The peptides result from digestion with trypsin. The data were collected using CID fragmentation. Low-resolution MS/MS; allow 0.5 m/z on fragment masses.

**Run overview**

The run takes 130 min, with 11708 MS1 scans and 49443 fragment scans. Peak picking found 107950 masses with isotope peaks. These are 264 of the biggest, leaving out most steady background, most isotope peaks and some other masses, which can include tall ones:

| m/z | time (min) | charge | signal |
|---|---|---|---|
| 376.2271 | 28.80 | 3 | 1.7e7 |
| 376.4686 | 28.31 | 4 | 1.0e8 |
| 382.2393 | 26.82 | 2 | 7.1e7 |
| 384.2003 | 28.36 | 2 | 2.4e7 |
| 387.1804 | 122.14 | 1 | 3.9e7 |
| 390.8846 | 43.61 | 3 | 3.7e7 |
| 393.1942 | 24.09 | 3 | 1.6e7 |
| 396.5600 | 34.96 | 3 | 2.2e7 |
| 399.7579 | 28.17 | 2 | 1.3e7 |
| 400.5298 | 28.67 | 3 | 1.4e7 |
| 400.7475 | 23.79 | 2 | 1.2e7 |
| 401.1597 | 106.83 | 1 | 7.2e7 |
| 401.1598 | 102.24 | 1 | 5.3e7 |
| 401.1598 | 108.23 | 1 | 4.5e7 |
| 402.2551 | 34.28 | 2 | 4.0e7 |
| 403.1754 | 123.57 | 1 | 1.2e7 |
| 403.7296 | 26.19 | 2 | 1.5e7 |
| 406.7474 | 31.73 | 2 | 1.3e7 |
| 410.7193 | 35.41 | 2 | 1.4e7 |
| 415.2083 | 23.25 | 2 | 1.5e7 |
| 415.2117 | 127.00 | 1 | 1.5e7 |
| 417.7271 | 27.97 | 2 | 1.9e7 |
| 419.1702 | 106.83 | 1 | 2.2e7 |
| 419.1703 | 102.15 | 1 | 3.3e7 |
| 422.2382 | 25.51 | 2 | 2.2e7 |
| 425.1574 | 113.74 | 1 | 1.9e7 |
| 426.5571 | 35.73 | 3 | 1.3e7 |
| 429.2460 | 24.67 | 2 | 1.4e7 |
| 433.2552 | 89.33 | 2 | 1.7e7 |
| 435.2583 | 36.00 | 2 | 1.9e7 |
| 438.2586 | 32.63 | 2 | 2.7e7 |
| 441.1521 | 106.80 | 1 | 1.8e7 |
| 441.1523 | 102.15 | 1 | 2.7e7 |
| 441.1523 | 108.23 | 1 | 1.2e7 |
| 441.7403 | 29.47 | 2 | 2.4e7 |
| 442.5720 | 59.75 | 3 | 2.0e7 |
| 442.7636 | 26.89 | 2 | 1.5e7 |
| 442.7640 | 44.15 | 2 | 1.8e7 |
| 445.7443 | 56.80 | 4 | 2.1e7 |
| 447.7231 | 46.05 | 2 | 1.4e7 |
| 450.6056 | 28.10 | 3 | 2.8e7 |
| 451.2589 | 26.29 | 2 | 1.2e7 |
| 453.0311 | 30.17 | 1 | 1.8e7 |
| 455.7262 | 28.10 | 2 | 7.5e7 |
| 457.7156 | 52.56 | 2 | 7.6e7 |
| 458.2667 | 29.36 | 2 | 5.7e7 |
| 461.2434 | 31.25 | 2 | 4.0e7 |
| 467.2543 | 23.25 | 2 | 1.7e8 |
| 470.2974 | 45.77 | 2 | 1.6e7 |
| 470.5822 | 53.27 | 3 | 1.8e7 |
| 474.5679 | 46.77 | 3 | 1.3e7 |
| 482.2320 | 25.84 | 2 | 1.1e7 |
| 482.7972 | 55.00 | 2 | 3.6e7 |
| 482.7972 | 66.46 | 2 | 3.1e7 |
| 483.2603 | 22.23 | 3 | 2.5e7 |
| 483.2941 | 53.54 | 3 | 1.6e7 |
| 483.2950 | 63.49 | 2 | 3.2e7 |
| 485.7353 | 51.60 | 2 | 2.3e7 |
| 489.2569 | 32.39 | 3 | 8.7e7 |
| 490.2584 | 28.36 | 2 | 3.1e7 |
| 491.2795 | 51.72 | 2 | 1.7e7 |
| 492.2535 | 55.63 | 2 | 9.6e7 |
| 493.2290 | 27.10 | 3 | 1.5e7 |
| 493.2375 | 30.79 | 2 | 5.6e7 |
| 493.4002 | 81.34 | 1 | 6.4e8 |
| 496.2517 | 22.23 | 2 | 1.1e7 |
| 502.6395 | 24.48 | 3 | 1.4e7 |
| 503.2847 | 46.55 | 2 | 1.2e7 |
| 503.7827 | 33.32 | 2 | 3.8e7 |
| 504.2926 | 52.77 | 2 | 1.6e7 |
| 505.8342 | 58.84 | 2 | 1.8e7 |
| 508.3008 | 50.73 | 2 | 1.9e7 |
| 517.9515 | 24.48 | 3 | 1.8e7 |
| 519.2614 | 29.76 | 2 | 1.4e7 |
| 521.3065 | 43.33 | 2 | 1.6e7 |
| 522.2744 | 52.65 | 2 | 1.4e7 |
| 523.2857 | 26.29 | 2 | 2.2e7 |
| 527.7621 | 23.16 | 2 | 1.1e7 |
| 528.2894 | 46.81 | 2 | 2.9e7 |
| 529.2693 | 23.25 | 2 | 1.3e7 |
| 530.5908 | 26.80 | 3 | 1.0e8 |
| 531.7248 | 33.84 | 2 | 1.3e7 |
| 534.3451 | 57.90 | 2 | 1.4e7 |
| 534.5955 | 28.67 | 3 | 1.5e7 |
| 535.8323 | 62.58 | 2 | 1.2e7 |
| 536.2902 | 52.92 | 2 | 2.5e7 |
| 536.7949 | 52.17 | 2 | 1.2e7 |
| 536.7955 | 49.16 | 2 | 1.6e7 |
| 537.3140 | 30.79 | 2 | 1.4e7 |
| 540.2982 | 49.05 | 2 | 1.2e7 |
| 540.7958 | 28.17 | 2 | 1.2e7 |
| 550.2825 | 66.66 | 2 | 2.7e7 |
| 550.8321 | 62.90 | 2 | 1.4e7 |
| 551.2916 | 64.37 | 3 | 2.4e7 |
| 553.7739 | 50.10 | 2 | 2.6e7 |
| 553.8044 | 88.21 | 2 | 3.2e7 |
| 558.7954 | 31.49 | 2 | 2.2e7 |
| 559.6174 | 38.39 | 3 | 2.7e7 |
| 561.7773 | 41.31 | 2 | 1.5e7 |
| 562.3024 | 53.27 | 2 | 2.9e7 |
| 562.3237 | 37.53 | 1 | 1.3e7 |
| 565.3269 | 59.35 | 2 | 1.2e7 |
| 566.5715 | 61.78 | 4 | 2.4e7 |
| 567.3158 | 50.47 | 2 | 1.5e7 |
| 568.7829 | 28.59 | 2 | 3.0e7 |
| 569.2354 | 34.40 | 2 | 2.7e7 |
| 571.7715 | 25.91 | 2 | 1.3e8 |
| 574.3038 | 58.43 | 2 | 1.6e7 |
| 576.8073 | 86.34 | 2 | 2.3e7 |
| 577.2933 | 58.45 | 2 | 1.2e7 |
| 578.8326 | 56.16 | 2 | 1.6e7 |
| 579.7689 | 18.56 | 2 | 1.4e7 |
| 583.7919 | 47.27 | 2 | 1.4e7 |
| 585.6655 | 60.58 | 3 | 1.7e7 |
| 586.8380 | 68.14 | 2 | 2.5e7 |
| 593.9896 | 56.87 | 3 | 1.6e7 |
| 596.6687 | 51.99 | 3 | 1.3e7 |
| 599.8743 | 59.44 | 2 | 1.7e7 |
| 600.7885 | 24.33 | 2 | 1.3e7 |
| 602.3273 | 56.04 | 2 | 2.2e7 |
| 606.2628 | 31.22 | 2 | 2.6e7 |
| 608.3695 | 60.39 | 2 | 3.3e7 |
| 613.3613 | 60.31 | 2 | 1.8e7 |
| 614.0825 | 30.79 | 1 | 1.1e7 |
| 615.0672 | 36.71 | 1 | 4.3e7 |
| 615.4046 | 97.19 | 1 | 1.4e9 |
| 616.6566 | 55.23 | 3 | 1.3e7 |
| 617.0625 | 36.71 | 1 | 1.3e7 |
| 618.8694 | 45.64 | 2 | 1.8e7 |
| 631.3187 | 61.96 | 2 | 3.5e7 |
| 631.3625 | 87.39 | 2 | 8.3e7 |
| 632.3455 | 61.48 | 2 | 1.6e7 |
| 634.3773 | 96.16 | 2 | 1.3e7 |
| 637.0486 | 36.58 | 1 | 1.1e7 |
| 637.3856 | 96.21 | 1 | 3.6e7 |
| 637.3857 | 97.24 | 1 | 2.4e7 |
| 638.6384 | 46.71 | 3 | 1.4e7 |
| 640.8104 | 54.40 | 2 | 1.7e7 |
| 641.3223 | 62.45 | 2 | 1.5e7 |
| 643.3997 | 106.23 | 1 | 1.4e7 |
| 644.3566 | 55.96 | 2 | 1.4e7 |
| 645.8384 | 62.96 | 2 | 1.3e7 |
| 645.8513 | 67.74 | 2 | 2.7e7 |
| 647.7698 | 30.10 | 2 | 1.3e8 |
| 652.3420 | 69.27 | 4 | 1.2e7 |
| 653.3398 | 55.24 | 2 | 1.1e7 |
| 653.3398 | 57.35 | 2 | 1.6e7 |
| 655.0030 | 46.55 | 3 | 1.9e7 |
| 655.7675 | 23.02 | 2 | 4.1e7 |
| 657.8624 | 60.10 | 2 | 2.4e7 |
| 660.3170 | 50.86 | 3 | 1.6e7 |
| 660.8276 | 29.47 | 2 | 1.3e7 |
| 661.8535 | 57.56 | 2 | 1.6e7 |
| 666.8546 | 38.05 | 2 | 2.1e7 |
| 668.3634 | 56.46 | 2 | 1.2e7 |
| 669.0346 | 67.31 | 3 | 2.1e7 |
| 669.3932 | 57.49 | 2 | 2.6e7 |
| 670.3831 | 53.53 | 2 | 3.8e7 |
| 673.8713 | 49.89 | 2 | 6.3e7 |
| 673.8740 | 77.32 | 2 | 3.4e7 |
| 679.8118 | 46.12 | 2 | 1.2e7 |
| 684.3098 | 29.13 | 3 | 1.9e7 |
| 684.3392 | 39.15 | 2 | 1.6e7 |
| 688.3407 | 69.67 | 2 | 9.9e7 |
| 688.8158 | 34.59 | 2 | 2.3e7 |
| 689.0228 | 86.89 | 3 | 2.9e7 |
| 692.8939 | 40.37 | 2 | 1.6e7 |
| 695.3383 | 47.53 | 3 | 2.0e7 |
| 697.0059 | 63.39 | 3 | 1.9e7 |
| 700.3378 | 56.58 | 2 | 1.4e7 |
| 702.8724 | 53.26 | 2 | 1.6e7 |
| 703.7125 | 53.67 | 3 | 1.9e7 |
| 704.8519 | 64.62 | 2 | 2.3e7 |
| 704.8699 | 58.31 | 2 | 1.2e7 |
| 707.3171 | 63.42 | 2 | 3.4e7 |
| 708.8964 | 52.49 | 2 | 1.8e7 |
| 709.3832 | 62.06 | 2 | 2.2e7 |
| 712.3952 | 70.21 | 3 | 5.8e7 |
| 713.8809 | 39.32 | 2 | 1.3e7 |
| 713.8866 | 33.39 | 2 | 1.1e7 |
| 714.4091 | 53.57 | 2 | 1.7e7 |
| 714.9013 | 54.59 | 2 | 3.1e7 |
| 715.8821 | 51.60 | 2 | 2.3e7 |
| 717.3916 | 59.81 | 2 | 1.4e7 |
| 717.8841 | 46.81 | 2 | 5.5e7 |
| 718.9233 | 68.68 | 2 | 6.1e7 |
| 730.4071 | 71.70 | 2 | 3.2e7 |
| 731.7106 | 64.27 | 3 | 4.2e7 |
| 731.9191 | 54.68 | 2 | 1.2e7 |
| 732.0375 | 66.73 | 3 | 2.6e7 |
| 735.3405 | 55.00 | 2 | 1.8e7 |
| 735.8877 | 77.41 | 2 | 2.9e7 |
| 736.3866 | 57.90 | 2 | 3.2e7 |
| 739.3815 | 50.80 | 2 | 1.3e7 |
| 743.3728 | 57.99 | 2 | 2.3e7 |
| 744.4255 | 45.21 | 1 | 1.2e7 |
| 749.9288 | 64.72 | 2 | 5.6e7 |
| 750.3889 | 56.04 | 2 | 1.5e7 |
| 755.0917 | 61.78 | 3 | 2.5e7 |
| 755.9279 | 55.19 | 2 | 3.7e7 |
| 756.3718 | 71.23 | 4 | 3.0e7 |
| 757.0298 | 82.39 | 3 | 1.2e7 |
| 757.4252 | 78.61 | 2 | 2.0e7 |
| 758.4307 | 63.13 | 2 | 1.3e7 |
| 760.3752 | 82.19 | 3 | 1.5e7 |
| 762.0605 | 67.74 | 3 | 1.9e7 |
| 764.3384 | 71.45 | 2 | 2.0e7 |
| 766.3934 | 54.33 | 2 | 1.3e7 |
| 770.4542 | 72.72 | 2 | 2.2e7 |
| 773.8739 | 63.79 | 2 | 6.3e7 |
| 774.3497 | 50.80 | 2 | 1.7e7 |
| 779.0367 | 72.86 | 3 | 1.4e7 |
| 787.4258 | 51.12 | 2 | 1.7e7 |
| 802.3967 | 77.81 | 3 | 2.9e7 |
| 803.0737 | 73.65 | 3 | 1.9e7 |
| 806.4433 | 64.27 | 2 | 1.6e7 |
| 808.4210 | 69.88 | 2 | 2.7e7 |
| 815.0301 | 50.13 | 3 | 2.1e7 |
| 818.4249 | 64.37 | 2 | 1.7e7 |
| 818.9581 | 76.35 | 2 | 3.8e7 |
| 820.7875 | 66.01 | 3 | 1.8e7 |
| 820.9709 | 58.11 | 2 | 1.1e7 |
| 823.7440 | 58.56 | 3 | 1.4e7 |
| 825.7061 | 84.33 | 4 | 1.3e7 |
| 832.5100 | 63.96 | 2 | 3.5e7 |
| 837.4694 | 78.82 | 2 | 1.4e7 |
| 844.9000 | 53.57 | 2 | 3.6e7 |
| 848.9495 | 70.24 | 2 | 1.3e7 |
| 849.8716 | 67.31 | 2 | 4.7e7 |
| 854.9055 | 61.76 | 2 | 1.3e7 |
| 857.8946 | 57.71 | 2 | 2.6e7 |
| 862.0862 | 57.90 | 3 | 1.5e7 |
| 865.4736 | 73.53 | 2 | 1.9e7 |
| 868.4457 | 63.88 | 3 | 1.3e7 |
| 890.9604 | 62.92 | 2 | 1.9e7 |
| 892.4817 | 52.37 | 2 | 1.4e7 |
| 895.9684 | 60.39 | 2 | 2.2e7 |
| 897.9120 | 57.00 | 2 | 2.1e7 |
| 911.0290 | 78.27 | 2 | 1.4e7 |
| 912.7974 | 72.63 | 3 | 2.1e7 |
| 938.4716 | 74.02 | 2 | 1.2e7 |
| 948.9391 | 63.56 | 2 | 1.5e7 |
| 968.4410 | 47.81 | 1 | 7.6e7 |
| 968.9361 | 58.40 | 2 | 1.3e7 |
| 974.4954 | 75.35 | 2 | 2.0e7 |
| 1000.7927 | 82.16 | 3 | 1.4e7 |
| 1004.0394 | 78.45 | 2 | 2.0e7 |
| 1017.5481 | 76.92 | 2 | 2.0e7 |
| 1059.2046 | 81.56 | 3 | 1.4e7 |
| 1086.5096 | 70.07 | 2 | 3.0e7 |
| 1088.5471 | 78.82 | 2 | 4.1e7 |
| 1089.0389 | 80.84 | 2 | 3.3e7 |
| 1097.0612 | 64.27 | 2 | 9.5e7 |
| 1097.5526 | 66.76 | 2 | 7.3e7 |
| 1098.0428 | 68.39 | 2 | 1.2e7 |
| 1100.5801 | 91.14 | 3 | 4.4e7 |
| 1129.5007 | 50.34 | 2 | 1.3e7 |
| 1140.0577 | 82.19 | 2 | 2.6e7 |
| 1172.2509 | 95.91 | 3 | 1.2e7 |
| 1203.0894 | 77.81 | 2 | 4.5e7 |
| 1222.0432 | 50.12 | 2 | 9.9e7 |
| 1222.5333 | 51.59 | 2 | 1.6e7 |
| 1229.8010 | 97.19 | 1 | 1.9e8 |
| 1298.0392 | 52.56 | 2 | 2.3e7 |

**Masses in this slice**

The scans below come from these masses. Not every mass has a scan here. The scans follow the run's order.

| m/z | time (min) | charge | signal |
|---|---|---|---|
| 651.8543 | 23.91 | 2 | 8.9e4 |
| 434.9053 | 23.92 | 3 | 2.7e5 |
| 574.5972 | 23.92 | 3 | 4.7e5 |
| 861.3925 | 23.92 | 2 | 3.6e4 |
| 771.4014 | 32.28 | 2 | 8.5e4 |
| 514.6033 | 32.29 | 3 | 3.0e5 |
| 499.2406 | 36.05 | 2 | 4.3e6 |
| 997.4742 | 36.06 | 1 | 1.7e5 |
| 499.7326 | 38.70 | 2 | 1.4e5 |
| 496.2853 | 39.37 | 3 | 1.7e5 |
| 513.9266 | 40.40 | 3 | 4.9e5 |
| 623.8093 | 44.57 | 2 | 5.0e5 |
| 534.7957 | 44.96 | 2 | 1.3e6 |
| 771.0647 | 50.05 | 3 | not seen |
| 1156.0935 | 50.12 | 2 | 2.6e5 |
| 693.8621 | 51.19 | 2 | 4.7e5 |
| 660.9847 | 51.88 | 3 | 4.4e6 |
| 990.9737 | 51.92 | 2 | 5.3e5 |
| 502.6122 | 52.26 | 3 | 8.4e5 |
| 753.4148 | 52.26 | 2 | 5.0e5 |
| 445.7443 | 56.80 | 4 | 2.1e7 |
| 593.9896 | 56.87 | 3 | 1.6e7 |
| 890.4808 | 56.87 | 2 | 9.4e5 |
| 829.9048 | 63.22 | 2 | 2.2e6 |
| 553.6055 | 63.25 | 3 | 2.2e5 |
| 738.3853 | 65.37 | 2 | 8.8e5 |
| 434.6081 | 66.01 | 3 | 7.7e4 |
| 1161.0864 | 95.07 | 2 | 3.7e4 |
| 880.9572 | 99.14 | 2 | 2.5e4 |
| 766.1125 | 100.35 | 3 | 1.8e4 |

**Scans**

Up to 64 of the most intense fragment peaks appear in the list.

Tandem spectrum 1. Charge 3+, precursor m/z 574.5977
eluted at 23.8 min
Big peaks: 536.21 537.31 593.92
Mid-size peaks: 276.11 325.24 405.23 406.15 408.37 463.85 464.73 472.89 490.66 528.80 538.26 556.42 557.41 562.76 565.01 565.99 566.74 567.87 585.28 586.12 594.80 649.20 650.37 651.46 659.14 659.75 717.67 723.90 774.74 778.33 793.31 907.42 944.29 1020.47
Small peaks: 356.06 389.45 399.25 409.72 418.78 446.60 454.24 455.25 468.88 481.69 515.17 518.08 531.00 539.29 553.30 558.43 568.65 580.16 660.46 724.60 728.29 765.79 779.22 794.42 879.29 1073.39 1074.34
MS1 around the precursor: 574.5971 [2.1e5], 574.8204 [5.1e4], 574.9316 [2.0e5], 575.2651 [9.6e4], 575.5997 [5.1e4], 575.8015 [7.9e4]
Annotation:
y2: 276.11
y3: 405.23
y4: 536.21
y5: 649.20
y5^2+: 325.24
y6: 778.33
y7: 907.42
y7^2+: 454.24
b7: 728.29
b8^2+: 408.37
b9: 944.29
b9^2+: 472.89
b10: 1073.39
b10^2+: 537.31
b11^2+: 593.92
b12^2+: 659.75
b13^2+: 723.90
b8-H2O^2+: 399.25
b9-H2O^2+: 463.85
y3 isotope: 406.15
y6 isotope: 779.22
b10 isotope: 1074.34
Peptide: KGQEGNNSEELMETR
Probability correct: 99%

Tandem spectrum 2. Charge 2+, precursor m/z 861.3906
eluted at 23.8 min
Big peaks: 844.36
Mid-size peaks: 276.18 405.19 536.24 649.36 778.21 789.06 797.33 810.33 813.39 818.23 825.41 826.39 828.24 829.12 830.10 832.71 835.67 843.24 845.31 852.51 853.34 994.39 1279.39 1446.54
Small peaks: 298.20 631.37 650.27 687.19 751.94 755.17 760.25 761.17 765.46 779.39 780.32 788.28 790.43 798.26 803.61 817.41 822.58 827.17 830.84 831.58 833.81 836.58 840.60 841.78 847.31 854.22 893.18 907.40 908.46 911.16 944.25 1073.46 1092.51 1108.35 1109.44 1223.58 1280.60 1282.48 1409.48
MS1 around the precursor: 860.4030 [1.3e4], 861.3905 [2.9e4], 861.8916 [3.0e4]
Same neutral mass as scan 1, in a different charge state and at about the same time. Recurring here: scan 1's b9, b10, y2, y3, y4, y5, y6 and y7.
Annotation:
y2: 276.18
y3: 405.19
y4: 536.24
y5: 649.36
y6: 778.21
y7: 907.40
y8: 994.39
y9: 1108.35
y11: 1279.39
b9: 944.25
b10: 1073.46
b13: 1446.54
y14-H2O^2+: 788.28
b8-H2O or y14^2+: 797.33
precursor-H2O^2+: 852.51
precursor-NH3^2+: 853.34
y5 isotope: 650.27
y6 isotope: 779.39
Peptide: KGQEGNNSEELMETR
Probability correct: 99%

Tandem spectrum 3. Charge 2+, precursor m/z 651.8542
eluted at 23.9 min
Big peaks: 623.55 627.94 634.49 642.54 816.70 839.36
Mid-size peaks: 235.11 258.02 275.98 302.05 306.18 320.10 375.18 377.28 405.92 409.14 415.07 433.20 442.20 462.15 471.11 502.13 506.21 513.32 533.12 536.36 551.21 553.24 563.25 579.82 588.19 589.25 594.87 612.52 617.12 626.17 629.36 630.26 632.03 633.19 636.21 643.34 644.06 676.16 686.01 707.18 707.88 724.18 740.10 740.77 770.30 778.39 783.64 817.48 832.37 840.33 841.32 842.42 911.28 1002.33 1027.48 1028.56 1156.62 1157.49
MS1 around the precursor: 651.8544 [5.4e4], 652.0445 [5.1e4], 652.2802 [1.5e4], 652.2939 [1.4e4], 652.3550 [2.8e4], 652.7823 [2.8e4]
Annotation:
y2: 275.98
y3: 375.18
y4: 462.15
y5: 533.12
y8: 832.37
b5: 471.11
b8: 770.30
b9: 841.32
b11: 1027.48
b12: 1156.62
y2-H2O: 258.02
b6-NH3: 553.24
b10-NH3: 911.28
precursor-H2O^2+: 642.54
b9 isotope: 842.42
b12 isotope: 1157.49
Peptide: RAGADVTVASVEK
Probability correct: 99%

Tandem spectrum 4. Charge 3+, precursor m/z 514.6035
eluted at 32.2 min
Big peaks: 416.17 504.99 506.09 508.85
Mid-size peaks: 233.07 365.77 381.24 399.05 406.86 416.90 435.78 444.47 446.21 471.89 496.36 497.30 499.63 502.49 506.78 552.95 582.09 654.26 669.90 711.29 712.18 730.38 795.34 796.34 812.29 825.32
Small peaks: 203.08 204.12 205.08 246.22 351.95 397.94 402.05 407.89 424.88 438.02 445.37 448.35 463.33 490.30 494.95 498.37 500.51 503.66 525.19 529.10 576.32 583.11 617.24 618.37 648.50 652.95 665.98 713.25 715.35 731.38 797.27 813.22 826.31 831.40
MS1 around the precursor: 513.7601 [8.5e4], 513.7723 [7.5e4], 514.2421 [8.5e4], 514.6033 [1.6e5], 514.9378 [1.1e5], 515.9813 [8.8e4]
Annotation:
y5: 525.19
y6: 654.26
y7: 711.29
y8: 812.29
y8^2+: 406.86
y9^2+: 463.33
b5: 617.24
b6: 730.38
b6^2+: 365.77
b7: 831.40
b7^2+: 416.17
b10^2+: 552.95
b12^2+: 669.90
b8-H2O^2+: 435.78
precursor-H2O^3+: 508.85
y7 isotope: 712.18
b6 isotope: 731.38
y8 isotope: 813.22
Peptide: SRPIYITGESYAGK
Probability correct: 99%

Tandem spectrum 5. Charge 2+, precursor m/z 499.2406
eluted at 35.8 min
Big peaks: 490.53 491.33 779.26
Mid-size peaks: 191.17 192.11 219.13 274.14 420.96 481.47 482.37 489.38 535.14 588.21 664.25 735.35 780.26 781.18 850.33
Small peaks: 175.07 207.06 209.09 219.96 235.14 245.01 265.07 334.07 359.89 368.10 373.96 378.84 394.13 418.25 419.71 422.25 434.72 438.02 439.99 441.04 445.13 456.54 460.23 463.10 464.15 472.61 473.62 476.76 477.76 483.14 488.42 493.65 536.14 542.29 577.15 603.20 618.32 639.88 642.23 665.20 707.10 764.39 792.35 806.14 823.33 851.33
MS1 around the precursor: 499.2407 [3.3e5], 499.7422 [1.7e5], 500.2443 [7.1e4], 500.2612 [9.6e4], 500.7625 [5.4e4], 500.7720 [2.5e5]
Annotation:
y1: 175.07
y2: 274.14
y4: 535.14
y5: 664.25
y6: 779.26
y7: 850.33
b2: 219.13
b3: 334.07
b4: 463.10
b5: 577.15
b7: 823.33
b4-H2O: 445.13
b6-NH3: 707.10
a2: 191.17
precursor-H2O^2+: 490.53
y6 isotope: 780.26
y7 isotope: 851.33
Peptide: FADENFVR
Probability correct: 99%

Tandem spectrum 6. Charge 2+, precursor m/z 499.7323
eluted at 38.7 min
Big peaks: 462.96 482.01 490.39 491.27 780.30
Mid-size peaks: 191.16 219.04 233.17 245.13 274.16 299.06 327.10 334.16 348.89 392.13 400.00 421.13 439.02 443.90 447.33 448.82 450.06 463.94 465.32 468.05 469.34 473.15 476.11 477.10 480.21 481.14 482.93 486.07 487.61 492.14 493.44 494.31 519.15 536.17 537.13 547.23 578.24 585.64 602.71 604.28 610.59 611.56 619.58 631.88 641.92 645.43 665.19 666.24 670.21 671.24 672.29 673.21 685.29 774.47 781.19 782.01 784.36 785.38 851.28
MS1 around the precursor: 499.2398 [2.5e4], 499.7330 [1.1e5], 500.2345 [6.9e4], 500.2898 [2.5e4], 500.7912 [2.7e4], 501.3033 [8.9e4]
Relative to scan 5, this peptide measures about 0.98 Da heavier. Recurring here: that scan's b2, b3, b4 and y2.
Annotation:
y2: 274.16
y3: 421.13
y4: 536.17
y5: 665.19
y6: 780.30
y7: 851.28
b2: 219.04
b3: 334.16
b4: 462.96
y4-NH3: 519.15
precursor-H2O^2+: 490.39
b4 isotope: 463.94
y4 isotope: 537.13
y6 isotope: 781.19
Peptide: FADEN(deam)FVR
Probability correct: 99%

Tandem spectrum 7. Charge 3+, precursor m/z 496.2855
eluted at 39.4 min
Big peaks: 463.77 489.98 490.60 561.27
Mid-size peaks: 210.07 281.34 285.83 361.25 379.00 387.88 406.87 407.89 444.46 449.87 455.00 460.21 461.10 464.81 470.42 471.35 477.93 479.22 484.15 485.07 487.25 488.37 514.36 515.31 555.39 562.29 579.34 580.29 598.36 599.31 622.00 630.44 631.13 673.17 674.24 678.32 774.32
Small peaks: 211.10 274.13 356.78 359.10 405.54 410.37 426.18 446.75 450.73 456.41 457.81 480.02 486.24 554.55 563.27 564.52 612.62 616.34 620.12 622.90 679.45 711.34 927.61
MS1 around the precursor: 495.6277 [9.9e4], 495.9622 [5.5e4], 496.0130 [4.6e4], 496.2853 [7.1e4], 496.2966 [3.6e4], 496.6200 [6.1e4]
Annotation:
y2: 274.13
y3: 361.25
y4: 460.21
y5: 561.27
y5^2+: 281.34
y6: 674.24
y11^2+: 630.44
b5: 598.36
b6^2+: 356.78
b7^2+: 406.87
b8^2+: 463.77
b9^2+: 514.36
b2-H2O: 210.07
a4: 410.37
precursor-H2O^3+: 490.60
y5 isotope: 562.29
b5 isotope: 599.31
Peptide: KVPLC(cam)NTLTVSVR
Probability correct: 99%

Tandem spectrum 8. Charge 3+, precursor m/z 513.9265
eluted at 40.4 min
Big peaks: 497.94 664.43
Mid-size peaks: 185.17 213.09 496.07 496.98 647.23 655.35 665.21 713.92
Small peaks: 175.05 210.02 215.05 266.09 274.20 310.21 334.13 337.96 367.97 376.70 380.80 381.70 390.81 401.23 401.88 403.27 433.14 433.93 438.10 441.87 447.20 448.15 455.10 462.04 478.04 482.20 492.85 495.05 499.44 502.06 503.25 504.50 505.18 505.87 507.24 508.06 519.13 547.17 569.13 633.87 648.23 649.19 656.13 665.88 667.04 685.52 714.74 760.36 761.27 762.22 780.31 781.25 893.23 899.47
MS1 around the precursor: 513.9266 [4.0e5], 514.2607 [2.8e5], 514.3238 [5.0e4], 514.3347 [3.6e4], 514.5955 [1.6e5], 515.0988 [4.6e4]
Annotation:
y2: 310.21
y6: 780.31
y6^2+: 390.81
y12^2+: 713.92
b2: 185.17
b4: 403.27
b7: 760.36
y6 isotope: 781.25
Peptide: LAM(ox)ADIELDELYK
Probability correct: 60%
Close rivals: something else, 40%

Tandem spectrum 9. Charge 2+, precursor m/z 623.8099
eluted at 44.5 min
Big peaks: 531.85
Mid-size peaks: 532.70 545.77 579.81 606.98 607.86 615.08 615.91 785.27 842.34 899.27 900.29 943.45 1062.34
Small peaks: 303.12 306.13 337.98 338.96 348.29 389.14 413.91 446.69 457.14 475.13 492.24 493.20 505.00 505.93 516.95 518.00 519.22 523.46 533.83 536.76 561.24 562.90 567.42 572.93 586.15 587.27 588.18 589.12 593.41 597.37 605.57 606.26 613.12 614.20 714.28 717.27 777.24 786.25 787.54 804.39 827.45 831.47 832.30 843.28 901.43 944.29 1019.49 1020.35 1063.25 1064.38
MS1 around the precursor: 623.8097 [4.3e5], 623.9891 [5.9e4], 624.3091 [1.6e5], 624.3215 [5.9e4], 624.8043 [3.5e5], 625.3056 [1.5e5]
Annotation:
y3: 457.14
y4: 586.15
y5: 714.28
y6: 785.27
y7: 842.34
y8: 899.27
y9: 1062.34
y9^2+: 531.85
y6 isotope: 786.25
y7 isotope: 843.28
y8 isotope: 900.29
Peptide: LAYGGAQEYFK
Probability correct: 70%
Close rivals: IAYGGAQEYFK, 30%

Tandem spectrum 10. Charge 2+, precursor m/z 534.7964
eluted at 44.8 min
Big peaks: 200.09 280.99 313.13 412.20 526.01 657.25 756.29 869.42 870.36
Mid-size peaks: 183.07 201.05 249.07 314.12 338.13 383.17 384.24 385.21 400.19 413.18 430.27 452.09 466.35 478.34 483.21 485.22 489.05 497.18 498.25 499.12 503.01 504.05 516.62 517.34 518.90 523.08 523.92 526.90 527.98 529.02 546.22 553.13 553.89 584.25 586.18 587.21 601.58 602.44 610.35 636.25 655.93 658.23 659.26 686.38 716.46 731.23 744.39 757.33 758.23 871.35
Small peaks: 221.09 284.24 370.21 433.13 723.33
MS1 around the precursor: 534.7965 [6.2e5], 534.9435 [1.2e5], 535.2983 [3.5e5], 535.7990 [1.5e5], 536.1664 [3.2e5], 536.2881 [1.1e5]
Annotation:
y2: 338.13
y3: 485.22
y4: 586.18
y5: 657.25
y6: 756.29
y7: 869.42
b2: 200.09
b3: 313.13
b4: 412.20
b5: 483.21
b6: 584.25
b2-NH3: 183.07
precursor-H2O^2+: 526.01
b4 isotope: 413.18
y4 isotope: 587.21
y5 isotope: 658.23
y6 isotope: 757.33
y7 isotope: 870.36
Peptide: AQLVATFYR
Probability correct: 99%

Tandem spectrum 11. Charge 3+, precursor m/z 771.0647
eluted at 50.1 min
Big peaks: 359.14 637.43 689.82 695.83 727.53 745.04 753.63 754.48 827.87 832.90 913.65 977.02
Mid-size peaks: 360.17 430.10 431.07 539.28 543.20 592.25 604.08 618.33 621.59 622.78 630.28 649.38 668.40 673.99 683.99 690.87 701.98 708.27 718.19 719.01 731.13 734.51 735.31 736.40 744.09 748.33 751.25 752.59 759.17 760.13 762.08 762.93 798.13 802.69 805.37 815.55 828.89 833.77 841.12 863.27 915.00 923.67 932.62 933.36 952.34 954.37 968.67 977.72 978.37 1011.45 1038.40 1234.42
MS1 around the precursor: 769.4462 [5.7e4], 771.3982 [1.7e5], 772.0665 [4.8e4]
Annotation:
y3: 359.14
y4: 430.10
y5: 543.20
y6: 630.28
y11^2+: 539.28
y13^2+: 637.43
y14^2+: 701.98
y15^2+: 759.17
y16^2+: 802.69
b7: 708.27
b10: 1038.40
b12: 1234.42
b13^2+: 668.40
b16^2+: 798.13
b20^2+: 977.02
b19-H2O^2+: 932.62
b21-H2O^2+: 1011.45
y3 isotope: 360.17
y4 isotope: 431.07
Peptide: LIPPSSISNEPVTN(deam)GSSSIASPR
Probability correct: 75%
Close rivals: something else, 25%

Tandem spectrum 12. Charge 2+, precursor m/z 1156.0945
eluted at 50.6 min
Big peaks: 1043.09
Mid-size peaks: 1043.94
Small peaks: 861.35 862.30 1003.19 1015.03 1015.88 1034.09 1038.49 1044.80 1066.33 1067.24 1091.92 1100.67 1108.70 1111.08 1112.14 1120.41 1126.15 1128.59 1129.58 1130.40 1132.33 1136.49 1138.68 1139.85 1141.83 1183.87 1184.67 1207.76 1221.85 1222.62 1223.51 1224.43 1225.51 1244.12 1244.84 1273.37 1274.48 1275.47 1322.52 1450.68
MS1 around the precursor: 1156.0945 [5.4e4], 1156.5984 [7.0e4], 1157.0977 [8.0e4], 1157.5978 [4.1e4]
Annotation: -
Peptide: none found

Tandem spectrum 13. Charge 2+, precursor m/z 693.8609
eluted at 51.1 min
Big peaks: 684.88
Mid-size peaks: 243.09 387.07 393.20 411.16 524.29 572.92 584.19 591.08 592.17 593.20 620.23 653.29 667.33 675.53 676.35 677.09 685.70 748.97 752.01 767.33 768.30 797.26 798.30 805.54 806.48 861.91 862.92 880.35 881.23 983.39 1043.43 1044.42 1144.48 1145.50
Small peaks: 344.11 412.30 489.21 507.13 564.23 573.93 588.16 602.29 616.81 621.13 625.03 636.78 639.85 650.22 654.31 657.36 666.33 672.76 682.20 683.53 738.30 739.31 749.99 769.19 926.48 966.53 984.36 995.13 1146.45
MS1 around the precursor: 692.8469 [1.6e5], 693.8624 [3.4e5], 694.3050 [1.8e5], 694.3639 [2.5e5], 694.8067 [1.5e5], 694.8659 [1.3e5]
Annotation:
y3: 411.16
y4: 524.29
y5: 653.29
y6: 767.33
y7: 880.35
y8: 1043.43
y9: 1144.48
y9^2+: 572.92
b2: 243.09
b3: 344.11
b4: 507.13
b5: 620.23
y3-H2O: 393.20
b4-H2O: 489.21
b5-H2O: 602.29
precursor-H2O^2+: 684.88
y3 isotope: 412.30
y7 isotope: 881.23
y9 isotope: 1145.50
Peptide: LETYINEITYK
Probability correct: 99%

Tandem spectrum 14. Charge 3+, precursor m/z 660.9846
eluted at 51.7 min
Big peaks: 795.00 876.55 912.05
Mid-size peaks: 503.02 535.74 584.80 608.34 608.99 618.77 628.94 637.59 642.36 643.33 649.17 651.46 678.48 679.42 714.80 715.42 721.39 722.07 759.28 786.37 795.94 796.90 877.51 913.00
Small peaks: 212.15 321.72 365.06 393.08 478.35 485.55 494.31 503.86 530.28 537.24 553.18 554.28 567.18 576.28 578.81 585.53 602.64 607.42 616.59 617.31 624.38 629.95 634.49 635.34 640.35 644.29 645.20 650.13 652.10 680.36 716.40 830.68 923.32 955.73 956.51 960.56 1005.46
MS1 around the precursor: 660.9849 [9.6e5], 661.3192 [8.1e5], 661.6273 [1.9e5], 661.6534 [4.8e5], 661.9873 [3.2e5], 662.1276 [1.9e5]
Annotation:
y5: 642.36
y5^2+: 321.72
y8^2+: 478.35
y9^2+: 535.74
y10^2+: 628.94
y11^2+: 679.42
y12^2+: 714.80
y13^2+: 795.00
y14^2+: 876.55
y14^3+: 584.80
y15^2+: 912.05
y15^3+: 608.34
y16^3+: 637.59
b4: 393.08
b5: 553.18
b3-H2O: 212.15
Peptide: ASAYC(cam)ATWDANKPLAWR
Probability correct: 99%

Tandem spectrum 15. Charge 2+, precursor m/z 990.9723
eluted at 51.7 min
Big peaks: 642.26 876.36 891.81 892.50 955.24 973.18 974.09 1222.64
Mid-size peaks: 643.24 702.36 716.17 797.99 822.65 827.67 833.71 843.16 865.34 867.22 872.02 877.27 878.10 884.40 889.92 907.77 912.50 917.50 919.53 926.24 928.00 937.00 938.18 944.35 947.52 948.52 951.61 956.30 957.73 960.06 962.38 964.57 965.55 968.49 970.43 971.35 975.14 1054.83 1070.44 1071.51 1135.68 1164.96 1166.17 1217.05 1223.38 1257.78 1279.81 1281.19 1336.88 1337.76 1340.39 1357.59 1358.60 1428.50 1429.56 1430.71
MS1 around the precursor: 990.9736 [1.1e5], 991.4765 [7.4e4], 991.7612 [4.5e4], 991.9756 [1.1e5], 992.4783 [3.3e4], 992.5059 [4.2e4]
Annotation:
y5: 642.26
y7: 884.40
y9: 1070.44
y11: 1357.59
y12: 1428.50
y14^2+: 876.36
y8 or y16^2+: 955.24
y5 isotope: 643.24
y9 isotope: 1071.51
Peptide: ASAYC(cam)ATWDANKPLAWR
Probability correct: 90%

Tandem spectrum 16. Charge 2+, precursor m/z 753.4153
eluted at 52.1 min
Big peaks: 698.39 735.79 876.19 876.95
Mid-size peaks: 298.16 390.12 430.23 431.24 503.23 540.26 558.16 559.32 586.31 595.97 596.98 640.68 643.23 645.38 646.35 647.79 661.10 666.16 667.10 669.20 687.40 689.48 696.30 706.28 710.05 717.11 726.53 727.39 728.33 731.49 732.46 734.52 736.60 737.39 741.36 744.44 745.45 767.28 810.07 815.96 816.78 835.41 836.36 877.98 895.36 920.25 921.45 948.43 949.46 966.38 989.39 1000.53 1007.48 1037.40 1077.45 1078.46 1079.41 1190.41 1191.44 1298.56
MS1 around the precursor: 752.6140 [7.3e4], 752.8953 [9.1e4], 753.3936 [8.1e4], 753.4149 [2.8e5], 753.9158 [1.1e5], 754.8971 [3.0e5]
Annotation:
y4: 431.24
y5: 559.32
y6: 706.28
y7: 835.41
y8: 948.43
y9: 1077.45
y10: 1190.41
y10^2+: 595.97
y11^2+: 645.38
b5: 558.16
b3-H2O: 298.16
b5-H2O: 540.26
precursor-H2O^2+: 744.44
y7 isotope: 836.36
y8 isotope: 949.46
y9 isotope: 1078.46
y10 isotope: 1191.44
Peptide: DTVLELEFQGVKK
Probability correct: 99%

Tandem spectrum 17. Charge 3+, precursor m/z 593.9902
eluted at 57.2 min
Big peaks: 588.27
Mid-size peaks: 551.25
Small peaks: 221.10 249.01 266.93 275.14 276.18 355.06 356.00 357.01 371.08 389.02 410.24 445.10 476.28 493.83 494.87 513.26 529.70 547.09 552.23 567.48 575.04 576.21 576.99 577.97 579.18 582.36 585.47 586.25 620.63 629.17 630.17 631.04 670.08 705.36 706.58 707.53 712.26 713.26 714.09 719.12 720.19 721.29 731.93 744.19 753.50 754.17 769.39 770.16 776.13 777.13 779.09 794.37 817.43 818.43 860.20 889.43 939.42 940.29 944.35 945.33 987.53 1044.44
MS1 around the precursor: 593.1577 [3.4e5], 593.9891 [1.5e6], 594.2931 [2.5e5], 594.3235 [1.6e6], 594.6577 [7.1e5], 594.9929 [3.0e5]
Annotation:
y2: 275.14
y7: 818.43
y9^2+: 493.83
y10^2+: 567.48
y12^2+: 705.36
y13^2+: 769.39
y14^3+: 551.25
b13^2+: 753.50
precursor-H2O^3+: 588.27
Peptide: EIKFEFPAVDTLDKK
Probability correct: 99%

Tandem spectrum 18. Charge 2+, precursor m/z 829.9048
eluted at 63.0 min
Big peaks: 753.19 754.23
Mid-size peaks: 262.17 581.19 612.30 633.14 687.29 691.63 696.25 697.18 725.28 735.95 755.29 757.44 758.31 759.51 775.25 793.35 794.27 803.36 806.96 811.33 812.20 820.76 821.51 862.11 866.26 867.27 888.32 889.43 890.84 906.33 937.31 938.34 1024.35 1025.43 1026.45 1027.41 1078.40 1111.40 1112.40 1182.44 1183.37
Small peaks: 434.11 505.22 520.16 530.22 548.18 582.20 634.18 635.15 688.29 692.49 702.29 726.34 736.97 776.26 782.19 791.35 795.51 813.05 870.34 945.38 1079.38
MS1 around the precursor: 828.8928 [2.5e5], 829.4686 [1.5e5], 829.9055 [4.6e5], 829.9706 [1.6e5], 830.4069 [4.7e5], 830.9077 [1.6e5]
Annotation:
y2: 262.17
y4: 434.11
y5: 581.19
y6: 696.25
y7: 753.19
y8: 866.26
y9: 937.31
y10: 1024.35
y11: 1111.40
y12: 1182.44
b5: 548.18
b8: 793.35
b9: 906.33
b11: 1078.40
b5-H2O: 530.22
b8-H2O: 775.25
b9-H2O: 888.32
b10-H2O: 945.38
a5: 520.16
precursor-H2O^2+: 820.76
y5 isotope: 582.20
y6 isotope: 697.18
y7 isotope: 754.23
b8-H2O isotope: 776.26
y8 isotope: 867.27
b9-H2O isotope: 889.43
y9 isotope: 938.34
b11 isotope: 1079.38
y11 isotope: 1112.40
Peptide: LYSIASSALGDFGDSR
Probability correct: 99%

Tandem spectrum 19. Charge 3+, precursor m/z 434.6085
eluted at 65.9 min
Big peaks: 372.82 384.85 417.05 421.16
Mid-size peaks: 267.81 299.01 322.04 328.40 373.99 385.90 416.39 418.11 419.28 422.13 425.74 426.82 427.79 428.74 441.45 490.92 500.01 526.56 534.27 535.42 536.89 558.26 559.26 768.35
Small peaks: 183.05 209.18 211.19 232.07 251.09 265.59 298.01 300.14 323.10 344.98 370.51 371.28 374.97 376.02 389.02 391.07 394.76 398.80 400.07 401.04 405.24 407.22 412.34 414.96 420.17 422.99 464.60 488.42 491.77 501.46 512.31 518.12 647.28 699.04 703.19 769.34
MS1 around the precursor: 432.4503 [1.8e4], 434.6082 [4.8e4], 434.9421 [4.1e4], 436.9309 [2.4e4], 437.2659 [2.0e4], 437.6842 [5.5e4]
Annotation:
y2: 322.04
y3: 421.16
y3^2+: 211.19
y4: 534.27
y4^2+: 267.81
y5: 647.28
y6^2+: 372.82
y9^2+: 526.56
b2: 251.09
b5: 558.26
b6^2+: 328.40
b7: 768.35
b7^2+: 384.85
b8^2+: 441.45
b9^2+: 490.92
precursor-H2O^3+: 428.74
y3 isotope: 422.13
y4 isotope: 535.42
b5 isotope: 559.26
b7 isotope: 769.34
Peptide: LHPPLPLLVFR
Probability correct: 99%

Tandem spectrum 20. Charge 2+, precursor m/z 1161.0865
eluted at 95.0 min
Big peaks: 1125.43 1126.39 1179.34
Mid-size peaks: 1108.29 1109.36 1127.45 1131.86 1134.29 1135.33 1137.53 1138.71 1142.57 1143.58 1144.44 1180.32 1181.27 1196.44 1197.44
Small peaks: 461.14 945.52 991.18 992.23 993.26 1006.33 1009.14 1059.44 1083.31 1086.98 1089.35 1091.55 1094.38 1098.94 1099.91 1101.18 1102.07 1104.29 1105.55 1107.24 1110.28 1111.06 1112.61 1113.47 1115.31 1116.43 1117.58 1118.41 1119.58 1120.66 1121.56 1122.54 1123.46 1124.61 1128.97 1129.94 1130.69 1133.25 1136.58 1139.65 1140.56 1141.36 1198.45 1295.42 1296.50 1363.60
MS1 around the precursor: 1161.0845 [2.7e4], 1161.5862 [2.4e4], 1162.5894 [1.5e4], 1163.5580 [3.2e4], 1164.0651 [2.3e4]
Annotation: -
Peptide: unassigned

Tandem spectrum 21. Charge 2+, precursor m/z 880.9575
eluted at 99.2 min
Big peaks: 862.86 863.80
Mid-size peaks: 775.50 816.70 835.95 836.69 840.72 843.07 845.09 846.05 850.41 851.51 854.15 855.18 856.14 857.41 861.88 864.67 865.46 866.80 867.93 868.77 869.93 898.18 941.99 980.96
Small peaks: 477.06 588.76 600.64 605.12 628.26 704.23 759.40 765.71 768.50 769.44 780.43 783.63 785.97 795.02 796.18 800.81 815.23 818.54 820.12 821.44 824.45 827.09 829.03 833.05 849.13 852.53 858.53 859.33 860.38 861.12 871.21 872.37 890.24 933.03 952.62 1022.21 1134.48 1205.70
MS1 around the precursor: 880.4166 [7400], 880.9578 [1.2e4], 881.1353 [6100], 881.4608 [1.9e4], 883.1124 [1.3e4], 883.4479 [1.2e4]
Annotation:
y4: 477.06
y5: 605.12
y6: 704.23
y7: 775.50
y8: 890.24
y10: 1134.48
y14^2+: 824.45
Peptide: LLWDVIMDAVQWSGK
Probability correct: 45%
Close rivals: LLWDVLMDAVQWSGK, 45%

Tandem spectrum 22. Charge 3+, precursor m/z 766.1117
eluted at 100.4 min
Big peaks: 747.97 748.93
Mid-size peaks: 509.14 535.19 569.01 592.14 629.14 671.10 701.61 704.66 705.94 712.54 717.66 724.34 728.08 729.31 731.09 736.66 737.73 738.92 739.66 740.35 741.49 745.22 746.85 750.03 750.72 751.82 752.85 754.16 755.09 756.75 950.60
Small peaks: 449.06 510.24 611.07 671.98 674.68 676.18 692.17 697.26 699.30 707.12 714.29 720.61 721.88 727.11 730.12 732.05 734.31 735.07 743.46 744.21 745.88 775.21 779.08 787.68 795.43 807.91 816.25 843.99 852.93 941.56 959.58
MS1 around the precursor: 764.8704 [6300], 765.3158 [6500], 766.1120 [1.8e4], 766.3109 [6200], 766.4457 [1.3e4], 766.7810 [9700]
Annotation:
y5: 535.19
y6: 592.14
b7: 724.34
b8: 795.43
b15^2+: 752.85
b17^2+: 852.93
b20^2+: 959.58
y19^2+ or b20-H2O^2+: 950.60
Peptide: GLLLLDVAPLSLGIETVGGVMTK
Probability correct: 90%

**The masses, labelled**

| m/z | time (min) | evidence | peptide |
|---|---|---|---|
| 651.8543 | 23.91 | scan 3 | RAGADVTVASVEK |
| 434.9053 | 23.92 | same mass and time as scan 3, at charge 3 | RAGADVTVASVEK |
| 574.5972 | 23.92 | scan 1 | KGQEGNNSEELMETR |
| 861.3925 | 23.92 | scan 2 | KGQEGNNSEELMETR |
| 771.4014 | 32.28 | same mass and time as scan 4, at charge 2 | SRPIYITGESYAGK |
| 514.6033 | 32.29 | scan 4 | SRPIYITGESYAGK |
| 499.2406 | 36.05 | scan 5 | FADENFVR |
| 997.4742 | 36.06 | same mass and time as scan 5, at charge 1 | FADENFVR |
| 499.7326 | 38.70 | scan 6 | FADEN(deam)FVR |
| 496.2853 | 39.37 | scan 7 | KVPLC(cam)NTLTVSVR |
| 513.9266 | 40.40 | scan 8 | LAM(ox)ADIELDELYK (uncertain) |
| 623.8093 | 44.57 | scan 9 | LAYGGAQEYFK (I or L uncertain) |
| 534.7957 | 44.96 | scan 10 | AQLVATFYR |
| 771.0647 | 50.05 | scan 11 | LIPPSSISNEPVTN(deam)GSSSIASPR (uncertain) |
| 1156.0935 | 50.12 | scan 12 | unknown |
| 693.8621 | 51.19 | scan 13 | LETYINEITYK |
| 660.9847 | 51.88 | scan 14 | ASAYC(cam)ATWDANKPLAWR |
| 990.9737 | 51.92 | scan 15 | ASAYC(cam)ATWDANKPLAWR |
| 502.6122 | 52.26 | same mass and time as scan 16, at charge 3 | DTVLELEFQGVKK |
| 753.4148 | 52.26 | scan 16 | DTVLELEFQGVKK |
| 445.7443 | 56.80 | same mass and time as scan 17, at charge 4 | EIKFEFPAVDTLDKK |
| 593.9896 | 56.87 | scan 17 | EIKFEFPAVDTLDKK |
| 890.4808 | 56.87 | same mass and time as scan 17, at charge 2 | EIKFEFPAVDTLDKK |
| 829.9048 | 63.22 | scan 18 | LYSIASSALGDFGDSR |
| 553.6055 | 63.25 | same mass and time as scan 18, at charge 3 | LYSIASSALGDFGDSR |
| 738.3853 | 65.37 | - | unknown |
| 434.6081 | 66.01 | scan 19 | LHPPLPLLVFR |
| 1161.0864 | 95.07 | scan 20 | unknown |
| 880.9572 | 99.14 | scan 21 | LLWDVIMDAVQWSGK (I or L uncertain) |
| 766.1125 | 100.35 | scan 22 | GLLLLDVAPLSLGIETVGGVMTK |